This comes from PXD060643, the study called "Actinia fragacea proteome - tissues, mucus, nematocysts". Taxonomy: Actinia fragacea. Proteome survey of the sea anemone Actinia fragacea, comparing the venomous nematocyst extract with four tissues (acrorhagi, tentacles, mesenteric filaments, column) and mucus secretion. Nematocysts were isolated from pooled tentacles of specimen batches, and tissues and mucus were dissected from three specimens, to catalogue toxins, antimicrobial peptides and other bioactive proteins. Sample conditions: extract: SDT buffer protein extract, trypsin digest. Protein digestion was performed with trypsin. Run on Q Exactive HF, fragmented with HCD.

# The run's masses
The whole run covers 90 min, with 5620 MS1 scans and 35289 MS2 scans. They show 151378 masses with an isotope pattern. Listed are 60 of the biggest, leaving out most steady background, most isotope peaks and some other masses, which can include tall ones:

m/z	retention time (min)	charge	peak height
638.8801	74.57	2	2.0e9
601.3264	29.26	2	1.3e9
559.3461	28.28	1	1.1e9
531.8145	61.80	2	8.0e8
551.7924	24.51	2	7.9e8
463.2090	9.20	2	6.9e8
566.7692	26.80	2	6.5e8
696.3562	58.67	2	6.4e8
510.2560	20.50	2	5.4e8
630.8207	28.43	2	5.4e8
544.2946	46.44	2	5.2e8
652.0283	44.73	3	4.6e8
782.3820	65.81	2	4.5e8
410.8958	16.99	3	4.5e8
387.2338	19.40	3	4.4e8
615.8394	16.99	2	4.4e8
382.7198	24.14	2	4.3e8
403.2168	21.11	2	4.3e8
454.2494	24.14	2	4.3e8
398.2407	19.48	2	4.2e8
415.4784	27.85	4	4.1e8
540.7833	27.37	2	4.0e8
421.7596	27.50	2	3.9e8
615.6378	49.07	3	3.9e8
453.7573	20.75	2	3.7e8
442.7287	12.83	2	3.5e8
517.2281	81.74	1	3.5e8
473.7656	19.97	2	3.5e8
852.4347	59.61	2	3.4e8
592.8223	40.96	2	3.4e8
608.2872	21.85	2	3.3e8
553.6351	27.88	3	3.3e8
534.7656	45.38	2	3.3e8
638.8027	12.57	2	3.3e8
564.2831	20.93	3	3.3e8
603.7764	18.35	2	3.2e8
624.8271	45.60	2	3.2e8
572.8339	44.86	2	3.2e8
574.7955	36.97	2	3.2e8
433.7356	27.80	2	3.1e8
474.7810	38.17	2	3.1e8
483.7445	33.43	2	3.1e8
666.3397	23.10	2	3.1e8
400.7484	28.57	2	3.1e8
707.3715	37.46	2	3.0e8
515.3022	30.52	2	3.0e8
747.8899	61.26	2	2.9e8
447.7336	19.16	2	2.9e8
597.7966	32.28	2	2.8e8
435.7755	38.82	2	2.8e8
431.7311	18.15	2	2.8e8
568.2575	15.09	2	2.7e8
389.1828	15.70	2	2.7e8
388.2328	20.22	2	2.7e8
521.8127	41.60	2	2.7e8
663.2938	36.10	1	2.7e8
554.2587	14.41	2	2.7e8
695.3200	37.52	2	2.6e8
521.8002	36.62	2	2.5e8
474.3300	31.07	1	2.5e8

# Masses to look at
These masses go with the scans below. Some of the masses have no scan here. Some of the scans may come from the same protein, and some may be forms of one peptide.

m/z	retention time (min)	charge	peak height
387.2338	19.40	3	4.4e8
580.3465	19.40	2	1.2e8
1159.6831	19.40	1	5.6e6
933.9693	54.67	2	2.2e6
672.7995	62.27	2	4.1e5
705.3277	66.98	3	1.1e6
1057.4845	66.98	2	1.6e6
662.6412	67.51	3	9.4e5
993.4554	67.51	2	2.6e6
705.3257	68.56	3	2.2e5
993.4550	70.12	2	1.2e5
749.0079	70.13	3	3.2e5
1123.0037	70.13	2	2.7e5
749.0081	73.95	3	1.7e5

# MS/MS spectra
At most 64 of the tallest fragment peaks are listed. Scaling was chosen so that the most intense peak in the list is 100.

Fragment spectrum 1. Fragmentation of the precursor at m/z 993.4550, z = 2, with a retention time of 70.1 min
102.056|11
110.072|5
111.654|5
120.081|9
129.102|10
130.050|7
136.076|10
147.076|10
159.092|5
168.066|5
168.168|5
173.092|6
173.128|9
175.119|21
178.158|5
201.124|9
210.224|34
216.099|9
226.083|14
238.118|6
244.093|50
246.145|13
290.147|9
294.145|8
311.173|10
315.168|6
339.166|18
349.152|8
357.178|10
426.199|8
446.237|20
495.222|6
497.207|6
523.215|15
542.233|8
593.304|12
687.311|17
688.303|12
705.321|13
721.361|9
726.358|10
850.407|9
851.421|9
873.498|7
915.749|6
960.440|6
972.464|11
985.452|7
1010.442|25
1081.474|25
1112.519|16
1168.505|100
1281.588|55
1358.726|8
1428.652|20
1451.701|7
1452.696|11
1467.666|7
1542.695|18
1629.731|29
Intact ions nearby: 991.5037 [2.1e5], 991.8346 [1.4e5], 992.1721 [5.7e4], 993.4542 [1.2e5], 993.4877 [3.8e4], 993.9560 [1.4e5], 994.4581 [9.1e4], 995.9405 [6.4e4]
Best candidate: ENISNFLSAC[Carbamidomethyl]EQFGVDR (confidence 0.99)
Protein: Myophilin-like isoform X1 (LOC116302598, A0A6P8IMJ4, Actinia tenebrosa)
Ions assigned:
mz,ion
102.056,a1+
120.081,F immonium
173.128,internal IS-CO
175.119,y1+
201.124,internal IS
216.099,a2+
226.083,b2-H2O+
244.093,b2+
290.147,y2+
315.168,internal NIS
339.166,b3-H2O+
349.152,internal SNF
357.178,b3+
426.199,b4-H2O+
446.237,y4+
497.207,y8-NH3++
593.304,y5+
687.311,b6-H2O+
705.321,b6+
721.361,y6+
850.407,y7+
1010.442,y8+
1081.474,y9+
1168.505,y10+
1281.588,y11+
1428.652,y12+
1542.695,y13+
1629.731,y14+

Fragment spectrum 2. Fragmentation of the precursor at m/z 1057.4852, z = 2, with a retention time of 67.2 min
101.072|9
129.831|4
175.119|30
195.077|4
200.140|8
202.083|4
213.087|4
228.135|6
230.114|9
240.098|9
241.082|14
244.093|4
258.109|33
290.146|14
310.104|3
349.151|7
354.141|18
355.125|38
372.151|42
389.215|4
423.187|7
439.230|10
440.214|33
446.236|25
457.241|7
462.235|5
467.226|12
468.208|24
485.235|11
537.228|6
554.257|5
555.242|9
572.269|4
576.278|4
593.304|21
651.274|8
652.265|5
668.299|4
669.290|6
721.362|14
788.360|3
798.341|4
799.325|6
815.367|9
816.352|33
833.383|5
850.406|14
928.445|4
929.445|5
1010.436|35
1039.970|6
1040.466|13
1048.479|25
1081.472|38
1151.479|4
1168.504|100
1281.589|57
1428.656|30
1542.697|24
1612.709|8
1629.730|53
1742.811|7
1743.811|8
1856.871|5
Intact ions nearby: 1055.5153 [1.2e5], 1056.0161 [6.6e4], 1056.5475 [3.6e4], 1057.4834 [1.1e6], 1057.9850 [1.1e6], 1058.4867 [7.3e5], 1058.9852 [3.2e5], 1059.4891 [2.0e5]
Compared with scan 1, this peptide measures about 128.06 Da heavier. Shared peaks include scan 1's y7+, y8+, y9+, y10+, y11+, y12+, y13+ and y14+. Moved by the same mass: scan 1's b2+ to 372.151 (b3+ here), b3+ to 485.235 (b4+ here), b6+ to 833.383 (b7+ here).
Best candidate: QENISNFLSAC[Carbamidomethyl]EQFGVDR (confidence 0.99)
Protein: Myophilin-like isoform X1 (LOC116302598, A0A6P8IMJ4, Actinia tenebrosa)
Ions assigned:
mz,ion
101.072,a1+
175.119,y1+
200.140,internal NI-CO
202.083,internal SN
228.135,internal NI
230.114,a2+
240.098,b2-H2O+
241.082,b2-NH3+
244.093,internal EN
258.109,b2+
290.146,y2+
349.151,internal SNF
354.141,b3-H2O+
355.125,b3-NH3+
372.151,b3+
389.215,y3+
446.236,y4+
457.241,a4+
462.235,internal ISNF
467.226,b4-H2O+
468.208,b4-NH3+
485.235,b4+
554.257,b5-H2O+
555.242,b5-NH3+
572.269,b5+
576.278,y5-NH3+
593.304,y5+
668.299,b6-H2O+
669.290,b6-NH3+
721.362,y6+
815.367,y14++
816.352,b7-NH3+
833.383,b7+
850.406,y7+
928.445,b8-H2O+
929.445,b8-NH3+
1010.436,y8+
1048.479,parent-H2O++
1081.472,y9+
1151.479,y10-NH3+
1168.504,y10+
1281.589,y11+
1428.656,y12+
1542.697,y13+
1612.709,y14-NH3+
1629.730,y14+
1742.811,y15+
1743.811,y15+ M+1
1856.871,y16+

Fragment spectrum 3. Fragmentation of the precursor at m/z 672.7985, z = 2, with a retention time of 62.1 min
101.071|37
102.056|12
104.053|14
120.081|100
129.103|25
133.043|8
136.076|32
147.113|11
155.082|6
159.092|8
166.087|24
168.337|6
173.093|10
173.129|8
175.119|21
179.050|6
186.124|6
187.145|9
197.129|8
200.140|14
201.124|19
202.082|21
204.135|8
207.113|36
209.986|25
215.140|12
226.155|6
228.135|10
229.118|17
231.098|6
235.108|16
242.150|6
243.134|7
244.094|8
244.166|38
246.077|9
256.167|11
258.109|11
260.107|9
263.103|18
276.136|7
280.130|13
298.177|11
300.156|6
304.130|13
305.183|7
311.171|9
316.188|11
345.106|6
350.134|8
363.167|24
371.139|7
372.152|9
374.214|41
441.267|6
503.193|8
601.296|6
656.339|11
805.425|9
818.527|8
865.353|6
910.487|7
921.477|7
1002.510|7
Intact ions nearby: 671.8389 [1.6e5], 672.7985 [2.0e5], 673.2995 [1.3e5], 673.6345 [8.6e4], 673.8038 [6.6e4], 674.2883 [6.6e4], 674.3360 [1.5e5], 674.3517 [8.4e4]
Best candidate: SFQMQENISNF (confidence 0.99)
Protein: Myophilin-like isoform X1 (LOC116302598, A0A6P8IMJ4, Actinia tenebrosa)
Ions assigned:
mz,ion
101.071,Q immonium
102.056,E immonium
104.053,M immonium
120.081,F immonium
166.087,y1+
207.113,a2+
235.108,b2+
263.103,y2-NH3+
280.130,y2+
350.134,y3-NH3+
363.167,b3+
372.152,internal QEN
503.193,internal MQEN
865.353,b7+

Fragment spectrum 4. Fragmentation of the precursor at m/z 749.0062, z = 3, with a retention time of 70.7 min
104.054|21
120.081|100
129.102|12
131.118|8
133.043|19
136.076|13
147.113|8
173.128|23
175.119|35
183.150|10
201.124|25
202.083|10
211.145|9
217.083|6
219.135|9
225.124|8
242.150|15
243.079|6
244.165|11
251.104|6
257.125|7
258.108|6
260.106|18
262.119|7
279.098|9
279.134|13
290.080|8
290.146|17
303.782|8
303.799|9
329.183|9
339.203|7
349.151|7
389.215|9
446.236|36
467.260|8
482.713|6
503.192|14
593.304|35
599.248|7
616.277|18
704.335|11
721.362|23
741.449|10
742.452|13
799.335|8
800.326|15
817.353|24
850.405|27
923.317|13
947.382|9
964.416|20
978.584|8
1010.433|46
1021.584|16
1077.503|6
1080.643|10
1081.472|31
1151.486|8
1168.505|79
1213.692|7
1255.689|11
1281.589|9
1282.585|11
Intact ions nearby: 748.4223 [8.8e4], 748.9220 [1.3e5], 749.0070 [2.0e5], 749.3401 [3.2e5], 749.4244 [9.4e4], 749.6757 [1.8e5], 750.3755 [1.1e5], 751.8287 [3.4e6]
Relative to scan 2, the neutral mass is about 131.04 Da heavier. Shared peaks include scan 2's y4+, y5+, y6+, y7+, y8+, y9+, y10+ and y11+. Shifted by that mass: scan 2's b3+ to 503.192 (b4+ here), b4+ to 616.277 (b5+ here), b7+ to 964.416 (b8+ here).
Best candidate: MQENISNFLSAC[Carbamidomethyl]EQFGVDR (confidence 0.99)
Protein: Myophilin-like isoform X1 (LOC116302598, A0A6P8IMJ4, Actinia tenebrosa)
Ions assigned:
mz,ion
104.054,M immonium
120.081,F immonium
133.043,C(cam) immonium
173.128,internal IS-CO
175.119,y1+
201.124,internal IS
202.083,internal SN
243.079,b2-NH3+
258.108,internal QE
260.106,b2+
262.119,internal NF
290.080,internal C[Carbamidomethyl]E
290.146,y2+
349.151,internal SNF
389.215,y3+
446.236,y4+
503.192,b4+
593.304,y5+
599.248,b5-NH3+
616.277,b5+
704.335,y6-NH3+
721.362,y6+
799.335,b7-H2O+
800.326,b7-NH3+
817.353,b7+
850.405,y7+
964.416,b8+
1010.433,y8+
1077.503,b9+
1081.472,y9+
1151.486,y10-NH3+
1168.505,y10+
1281.589,y11+
1282.585,y11+ M+1

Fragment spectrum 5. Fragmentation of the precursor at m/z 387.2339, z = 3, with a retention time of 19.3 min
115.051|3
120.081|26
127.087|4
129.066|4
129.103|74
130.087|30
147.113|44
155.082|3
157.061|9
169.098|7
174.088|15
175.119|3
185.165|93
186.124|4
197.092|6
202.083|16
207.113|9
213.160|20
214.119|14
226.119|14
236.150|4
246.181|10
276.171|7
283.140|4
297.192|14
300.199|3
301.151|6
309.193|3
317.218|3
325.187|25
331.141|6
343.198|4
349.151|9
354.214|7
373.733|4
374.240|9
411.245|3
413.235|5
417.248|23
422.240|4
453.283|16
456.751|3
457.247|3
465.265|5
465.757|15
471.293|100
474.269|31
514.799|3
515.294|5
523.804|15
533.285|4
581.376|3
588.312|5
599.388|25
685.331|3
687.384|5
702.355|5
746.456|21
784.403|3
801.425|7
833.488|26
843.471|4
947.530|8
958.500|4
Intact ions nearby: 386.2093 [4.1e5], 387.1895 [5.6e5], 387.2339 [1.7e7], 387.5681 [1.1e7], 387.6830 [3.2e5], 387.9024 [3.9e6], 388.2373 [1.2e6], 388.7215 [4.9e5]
Best candidate: IVNSFKPGAVK (confidence 0.99)
Protein: Myophilin-like isoform X1 (LOC116302598, A0A6P8IMJ4, Actinia tenebrosa)
Ions assigned:
mz,ion
120.081,F immonium
127.087,internal PG-CO
129.066,internal GA
129.103,y1-H2O+
130.087,y1-NH3+
147.113,y1+
155.082,internal PG
174.088,internal NS-CO
185.165,a2+
186.124,internal VN-CO
202.083,internal NS
213.160,b2+
214.119,internal VN
226.119,internal PGA
236.150,y5++
246.181,y2+
276.171,internal FK
283.140,internal VNS-H2O
300.199,y6++
301.151,internal VNS
309.193,b3-H2O+
317.218,y3+
325.187,internal PGAV
331.141,internal NSF-H2O
349.151,internal NSF
354.214,internal KPGA
373.733,y7++
374.240,y4+
413.235,b8-H2O++
417.248,y8++
422.240,b8++
465.265,y9-H2O++
465.757,y9-NH3++
471.293,y5+
474.269,y9++
514.799,y10-H2O++
515.294,y10-NH3++
523.804,y10++
599.388,y6+
746.456,y7+
833.488,y8+
843.471,b8+
947.530,y9+

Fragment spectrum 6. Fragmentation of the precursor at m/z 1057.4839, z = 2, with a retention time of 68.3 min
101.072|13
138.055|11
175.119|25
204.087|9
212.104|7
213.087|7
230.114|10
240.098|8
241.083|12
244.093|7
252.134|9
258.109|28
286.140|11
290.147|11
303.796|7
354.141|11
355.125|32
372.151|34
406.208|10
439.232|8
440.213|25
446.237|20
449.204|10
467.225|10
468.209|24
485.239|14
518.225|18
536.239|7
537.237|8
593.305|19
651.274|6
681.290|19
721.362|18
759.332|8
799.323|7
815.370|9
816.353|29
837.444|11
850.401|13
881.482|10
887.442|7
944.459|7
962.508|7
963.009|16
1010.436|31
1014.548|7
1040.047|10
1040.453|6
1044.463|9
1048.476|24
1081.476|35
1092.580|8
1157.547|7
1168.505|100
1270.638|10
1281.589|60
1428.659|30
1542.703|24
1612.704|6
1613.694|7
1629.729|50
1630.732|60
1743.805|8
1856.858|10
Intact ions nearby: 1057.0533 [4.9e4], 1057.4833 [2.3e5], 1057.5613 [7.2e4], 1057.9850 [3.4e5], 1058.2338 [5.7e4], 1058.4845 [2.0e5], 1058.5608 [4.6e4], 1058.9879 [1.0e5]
The same precursor as scan 2. Recurring here: that scan's y9+, y10+, y11+, y12+, y13+, y14+, y14++ and y16+.
Best candidate: QENISNFLSAC[Carbamidomethyl]EQFGVDR (confidence 0.99)
Protein: Myophilin-like isoform X1 (LOC116302598, A0A6P8IMJ4, Actinia tenebrosa)
Ions assigned:
mz,ion
101.072,a1+
175.119,y1+
230.114,a2+
240.098,b2-H2O+
241.083,b2-NH3+
244.093,internal EN
258.109,b2+
290.147,y2+
354.141,b3-H2O+
355.125,b3-NH3+
372.151,b3+
446.237,y4+
467.225,b4-H2O+
468.209,b4-NH3+
485.239,b4+
593.305,y5+
721.362,y6+
815.370,y14++
816.353,b7-NH3+
850.401,y7+
1010.436,y8+
1048.476,parent-H2O++
1081.476,y9+
1168.505,y10+
1281.589,y11+
1428.659,y12+
1542.703,y13+
1612.704,y14-NH3+
1613.694,y14-NH3+ M+1
1629.729,y14+
1630.732,y14+ M+1
1856.858,y16+

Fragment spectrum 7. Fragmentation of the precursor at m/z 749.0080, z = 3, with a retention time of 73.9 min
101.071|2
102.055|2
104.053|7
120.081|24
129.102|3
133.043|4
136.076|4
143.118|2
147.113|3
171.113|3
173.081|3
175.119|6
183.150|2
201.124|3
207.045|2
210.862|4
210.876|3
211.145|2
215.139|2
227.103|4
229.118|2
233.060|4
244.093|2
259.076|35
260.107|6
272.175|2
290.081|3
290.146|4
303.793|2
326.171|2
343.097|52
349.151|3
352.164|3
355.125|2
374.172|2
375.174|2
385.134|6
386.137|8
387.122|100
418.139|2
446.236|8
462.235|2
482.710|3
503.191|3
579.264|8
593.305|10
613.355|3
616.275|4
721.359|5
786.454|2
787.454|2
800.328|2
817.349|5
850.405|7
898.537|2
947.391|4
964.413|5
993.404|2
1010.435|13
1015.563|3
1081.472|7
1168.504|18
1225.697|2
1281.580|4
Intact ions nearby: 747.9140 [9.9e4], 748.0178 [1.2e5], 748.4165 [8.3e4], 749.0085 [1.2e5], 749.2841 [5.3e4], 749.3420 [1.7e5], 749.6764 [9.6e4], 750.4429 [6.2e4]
The same precursor as scan 4, but 3 min later. Shared peaks include that scan's y4+, y5+, y6+, y7+, y8+, y9+, y10+ and y11+.
Best candidate: MQENISNFLSAC[Carbamidomethyl]EQFGVDR (confidence 0.99)
Protein: Myophilin-like isoform X1 (LOC116302598, A0A6P8IMJ4, Actinia tenebrosa)
Ions assigned:
mz,ion
101.071,Q immonium
102.055,E immonium
104.053,M immonium
120.081,F immonium
133.043,C(cam) immonium
175.119,y1+
260.107,b2+
290.146,y2+
349.151,internal SNF
418.139,internal C[Carbamidomethyl]EQ
446.236,y4+
462.235,internal ISNF
503.191,b4+
593.305,y5+
616.275,b5+
721.359,y6+
800.328,b7-NH3+
817.349,b7+
850.405,y7+
947.391,b8-NH3+
964.413,b8+
993.404,y8-NH3+
1010.435,y8+
1081.472,y9+
1168.504,y10+
1281.580,y11+

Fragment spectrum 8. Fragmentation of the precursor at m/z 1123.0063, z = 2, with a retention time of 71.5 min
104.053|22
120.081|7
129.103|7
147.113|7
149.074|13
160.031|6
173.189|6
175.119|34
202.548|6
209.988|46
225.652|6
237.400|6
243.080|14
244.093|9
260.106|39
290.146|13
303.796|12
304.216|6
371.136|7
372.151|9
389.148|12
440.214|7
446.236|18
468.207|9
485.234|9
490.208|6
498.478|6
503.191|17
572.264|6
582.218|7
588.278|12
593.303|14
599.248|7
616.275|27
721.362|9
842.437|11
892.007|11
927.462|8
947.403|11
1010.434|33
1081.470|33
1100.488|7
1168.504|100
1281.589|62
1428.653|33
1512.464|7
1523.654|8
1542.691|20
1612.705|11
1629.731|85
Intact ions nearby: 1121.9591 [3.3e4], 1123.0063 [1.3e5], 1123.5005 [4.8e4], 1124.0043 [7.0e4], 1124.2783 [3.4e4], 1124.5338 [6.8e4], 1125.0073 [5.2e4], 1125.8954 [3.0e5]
The same neutral mass as scan 4, at another charge. Shared peaks include scan 4's y2+, y4+, y5+, y6+, y8+, y9+, y10+ and y11+.
Best candidate: MQENISNFLSAC[Carbamidomethyl]EQFGVDR (confidence 0.99)
Protein: Myophilin-like isoform X1 (LOC116302598, A0A6P8IMJ4, Actinia tenebrosa)
Ions assigned:
mz,ion
104.053,M immonium
120.081,F immonium
175.119,y1+
243.080,b2-NH3+
244.093,internal EN
260.106,b2+
290.146,y2+
371.136,b3-H2O+
372.151,internal QEN
389.148,b3+
446.236,y4+
485.234,internal QENI
503.191,b4+
588.278,a5+
593.303,y5+
599.248,b5-NH3+
616.275,b5+
721.362,y6+
1010.434,y8+
1081.470,y9+
1168.504,y10+
1281.589,y11+
1428.653,y12+
1542.691,y13+
1612.705,y14-NH3+
1629.731,y14+

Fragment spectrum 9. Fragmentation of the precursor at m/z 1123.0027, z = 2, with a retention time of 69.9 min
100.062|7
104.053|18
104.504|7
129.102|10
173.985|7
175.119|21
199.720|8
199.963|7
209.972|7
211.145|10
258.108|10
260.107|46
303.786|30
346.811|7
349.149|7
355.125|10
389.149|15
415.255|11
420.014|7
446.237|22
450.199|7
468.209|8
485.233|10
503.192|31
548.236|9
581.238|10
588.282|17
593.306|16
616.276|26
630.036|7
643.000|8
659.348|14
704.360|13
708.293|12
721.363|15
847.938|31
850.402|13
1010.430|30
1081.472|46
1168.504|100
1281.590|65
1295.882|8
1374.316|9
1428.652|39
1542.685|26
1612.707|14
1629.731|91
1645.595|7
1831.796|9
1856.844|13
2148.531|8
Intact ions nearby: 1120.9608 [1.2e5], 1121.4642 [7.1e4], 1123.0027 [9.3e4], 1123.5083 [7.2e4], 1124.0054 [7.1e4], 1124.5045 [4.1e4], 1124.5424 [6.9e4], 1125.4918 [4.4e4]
Same neutral mass as scan 4, at another charge. Shared peaks include that scan's y4+, y5+, y6+, y7+, y8+, y9+, y10+ and y11+.
Best candidate: MQENISNFLSAC[Carbamidomethyl]EQFGVDR (confidence 0.99)
Protein: Myophilin-like isoform X1 (LOC116302598, A0A6P8IMJ4, Actinia tenebrosa)
Ions assigned:
mz,ion
104.053,M immonium
175.119,y1+
258.108,internal QE
260.107,b2+
349.149,internal SNF
389.149,b3+
446.237,y4+
485.233,internal QENI
503.192,b4+
588.282,a5+
593.306,y5+
616.276,b5+
721.363,y6+
850.402,y7+
1010.430,y8+
1081.472,y9+
1168.504,y10+
1281.590,y11+
1428.652,y12+
1542.685,y13+
1612.707,y14-NH3+
1629.731,y14+
1856.844,y16+

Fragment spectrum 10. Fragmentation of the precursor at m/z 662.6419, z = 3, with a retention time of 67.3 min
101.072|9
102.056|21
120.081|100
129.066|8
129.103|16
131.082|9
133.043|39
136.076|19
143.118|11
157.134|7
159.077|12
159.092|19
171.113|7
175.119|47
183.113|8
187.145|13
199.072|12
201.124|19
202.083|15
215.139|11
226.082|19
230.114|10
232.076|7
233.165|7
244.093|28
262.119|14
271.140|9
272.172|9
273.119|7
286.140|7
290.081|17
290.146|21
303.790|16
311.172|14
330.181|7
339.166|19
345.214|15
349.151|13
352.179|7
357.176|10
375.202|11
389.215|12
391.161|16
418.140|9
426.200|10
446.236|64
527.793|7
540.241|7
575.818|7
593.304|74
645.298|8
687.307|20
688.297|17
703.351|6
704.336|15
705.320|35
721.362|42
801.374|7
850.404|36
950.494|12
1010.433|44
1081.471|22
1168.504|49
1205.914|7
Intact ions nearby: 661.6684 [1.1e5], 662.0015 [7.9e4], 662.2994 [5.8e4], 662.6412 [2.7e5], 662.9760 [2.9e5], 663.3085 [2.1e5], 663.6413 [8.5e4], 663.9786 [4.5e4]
The same neutral mass as scan 1, at another charge, but 3 min earlier. The peaks in common include scan 1's y2+, y4+, y5+, y6+, y7+, y8+, y9+ and y10+.
Best candidate: ENISNFLSAC[Carbamidomethyl]EQFGVDR (confidence 0.99)
Protein: Myophilin-like isoform X1 (LOC116302598, A0A6P8IMJ4, Actinia tenebrosa)
Ions assigned:
mz,ion
101.072,Q immonium
102.056,a1+
120.081,F immonium
131.082,internal SA-CO
133.043,C(cam) immonium
159.077,internal SA
175.119,y1+
183.113,internal IS-H2O
201.124,internal IS
202.083,internal SN
226.082,b2-H2O+
232.076,internal AC[Carbamidomethyl]
244.093,b2+
262.119,internal NF
273.119,y2-NH3+
290.081,internal C[Carbamidomethyl]E
290.146,y2+
339.166,b3-H2O+
349.151,internal SNF
352.179,y6-H2O++
357.176,b3+
375.202,internal NFL
389.215,y3+
418.140,internal C[Carbamidomethyl]EQ
426.200,b4-H2O+
446.236,y4+
540.241,b5-H2O+
593.304,y5+
687.307,b6-H2O+
688.297,b6-NH3+
703.351,y6-H2O+
704.336,y6-NH3+
705.320,b6+
721.362,y6+
801.374,b7-NH3+
850.404,y7+
1010.433,y8+
1081.471,y9+
1168.504,y10+

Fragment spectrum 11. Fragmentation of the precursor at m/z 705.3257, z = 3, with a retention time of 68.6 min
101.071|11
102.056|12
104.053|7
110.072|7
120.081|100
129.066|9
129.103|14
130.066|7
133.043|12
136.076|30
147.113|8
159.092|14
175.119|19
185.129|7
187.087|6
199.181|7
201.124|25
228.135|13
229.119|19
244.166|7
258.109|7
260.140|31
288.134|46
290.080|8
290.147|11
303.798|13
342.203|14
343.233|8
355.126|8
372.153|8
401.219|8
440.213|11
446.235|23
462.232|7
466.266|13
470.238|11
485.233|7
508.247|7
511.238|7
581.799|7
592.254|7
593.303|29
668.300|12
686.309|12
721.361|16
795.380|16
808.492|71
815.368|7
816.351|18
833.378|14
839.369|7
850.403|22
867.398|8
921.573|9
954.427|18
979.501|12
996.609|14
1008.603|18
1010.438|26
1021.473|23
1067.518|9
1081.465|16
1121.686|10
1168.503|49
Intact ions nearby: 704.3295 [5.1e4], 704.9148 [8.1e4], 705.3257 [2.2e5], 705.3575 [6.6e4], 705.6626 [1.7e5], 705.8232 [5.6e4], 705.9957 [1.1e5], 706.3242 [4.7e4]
The same neutral mass as scan 2, in a different charge state. The peaks in common include that scan's y4+, y5+, y6+, y7+, y8+, y9+, y10+ and y14++.
Best candidate: QENISNFLSAC[Carbamidomethyl]EQFGVDR (confidence 0.99)
Protein: Myophilin-like isoform X1 (LOC116302598, A0A6P8IMJ4, Actinia tenebrosa)
Ions assigned:
mz,ion
101.071,a1+
102.056,E immonium
120.081,F immonium
133.043,C(cam) immonium
175.119,y1+
201.124,internal IS
228.135,internal NI
258.109,b2+
290.080,internal C[Carbamidomethyl]E
290.147,y2+
355.126,b3-NH3+
372.153,b3+
446.235,y4+
462.232,internal ISNF
485.233,b4+
593.303,y5+
668.300,b6-H2O+
686.309,b6+
721.361,y6+
815.368,y14++
816.351,b7-NH3+
833.378,b7+
850.403,y7+
1010.438,y8+
1081.465,y9+
1168.503,y10+

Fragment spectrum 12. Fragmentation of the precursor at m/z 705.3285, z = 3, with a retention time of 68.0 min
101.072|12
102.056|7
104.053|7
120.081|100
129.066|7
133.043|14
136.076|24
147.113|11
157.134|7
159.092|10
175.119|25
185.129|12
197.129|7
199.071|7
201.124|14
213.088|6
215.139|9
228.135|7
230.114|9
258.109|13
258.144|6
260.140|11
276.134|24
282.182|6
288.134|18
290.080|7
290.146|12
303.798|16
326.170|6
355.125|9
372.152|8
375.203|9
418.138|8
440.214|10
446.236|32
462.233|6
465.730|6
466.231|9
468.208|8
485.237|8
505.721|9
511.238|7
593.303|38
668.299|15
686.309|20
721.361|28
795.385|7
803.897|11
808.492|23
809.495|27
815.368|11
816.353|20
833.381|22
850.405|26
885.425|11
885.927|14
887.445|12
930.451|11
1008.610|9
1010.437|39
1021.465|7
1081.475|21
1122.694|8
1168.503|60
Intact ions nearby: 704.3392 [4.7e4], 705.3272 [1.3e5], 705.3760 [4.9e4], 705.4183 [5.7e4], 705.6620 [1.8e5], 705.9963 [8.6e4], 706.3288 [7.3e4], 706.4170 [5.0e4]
Same neutral mass as scan 2, in a different charge state. Recurring here: scan 2's y4+, y5+, y6+, y7+, y8+, y9+, y10+ and y14++.
Best candidate: QENISNFLSAC[Carbamidomethyl]EQFGVDR (confidence 0.99)
Protein: Myophilin-like isoform X1 (LOC116302598, A0A6P8IMJ4, Actinia tenebrosa)
Ions assigned:
mz,ion
101.072,a1+
102.056,E immonium
120.081,F immonium
133.043,C(cam) immonium
175.119,y1+
201.124,internal IS
228.135,internal NI
230.114,a2+
258.109,b2+
276.134,internal QF
290.080,internal C[Carbamidomethyl]E
290.146,y2+
355.125,b3-NH3+
372.152,b3+
375.203,internal NFL
418.138,internal C[Carbamidomethyl]EQ
446.236,y4+
462.233,internal ISNF
468.208,b4-NH3+
485.237,b4+
505.721,y8++
593.303,y5+
668.299,b6-H2O+
686.309,b6+
721.361,y6+
815.368,y14++
816.353,b7-NH3+
833.381,b7+
850.405,y7+
1010.437,y8+
1081.475,y9+
1168.503,y10+

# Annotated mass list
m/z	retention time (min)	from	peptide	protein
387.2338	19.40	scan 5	IVNSFKPGAVK	Myophilin-like isoform X1 (A0A6P8IMJ4)
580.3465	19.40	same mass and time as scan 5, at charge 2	IVNSFKPGAVK	Myophilin-like isoform X1 (A0A6P8IMJ4)
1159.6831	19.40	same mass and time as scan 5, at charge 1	IVNSFKPGAVK	Myophilin-like isoform X1 (A0A6P8IMJ4)
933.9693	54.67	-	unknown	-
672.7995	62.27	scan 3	SFQMQENISNF	Myophilin-like isoform X1 (A0A6P8IMJ4)
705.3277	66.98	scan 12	QENISNFLSAC[Carbamidomethyl]EQFGVDR	Myophilin-like isoform X1 (A0A6P8IMJ4)
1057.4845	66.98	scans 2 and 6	QENISNFLSAC[Carbamidomethyl]EQFGVDR	Myophilin-like isoform X1 (A0A6P8IMJ4)
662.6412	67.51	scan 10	ENISNFLSAC[Carbamidomethyl]EQFGVDR	Myophilin-like isoform X1 (A0A6P8IMJ4)
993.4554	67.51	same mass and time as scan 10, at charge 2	ENISNFLSAC[Carbamidomethyl]EQFGVDR	Myophilin-like isoform X1 (A0A6P8IMJ4)
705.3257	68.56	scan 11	QENISNFLSAC[Carbamidomethyl]EQFGVDR	Myophilin-like isoform X1 (A0A6P8IMJ4)
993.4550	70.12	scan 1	ENISNFLSAC[Carbamidomethyl]EQFGVDR	Myophilin-like isoform X1 (A0A6P8IMJ4)
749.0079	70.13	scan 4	MQENISNFLSAC[Carbamidomethyl]EQFGVDR	Myophilin-like isoform X1 (A0A6P8IMJ4)
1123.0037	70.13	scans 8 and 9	MQENISNFLSAC[Carbamidomethyl]EQFGVDR	Myophilin-like isoform X1 (A0A6P8IMJ4)
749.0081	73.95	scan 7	MQENISNFLSAC[Carbamidomethyl]EQFGVDR	Myophilin-like isoform X1 (A0A6P8IMJ4)

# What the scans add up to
- Scans 1, 2, 3, 4, 5, 6, 7, 8, 9, 10, 11 and 12: 5 peptides of Myophilin-like isoform X1 (LOC116302598, A0A6P8IMJ4, Actinia tenebrosa). These scans cover residues 68-78 and 86-107 of its 171 residues.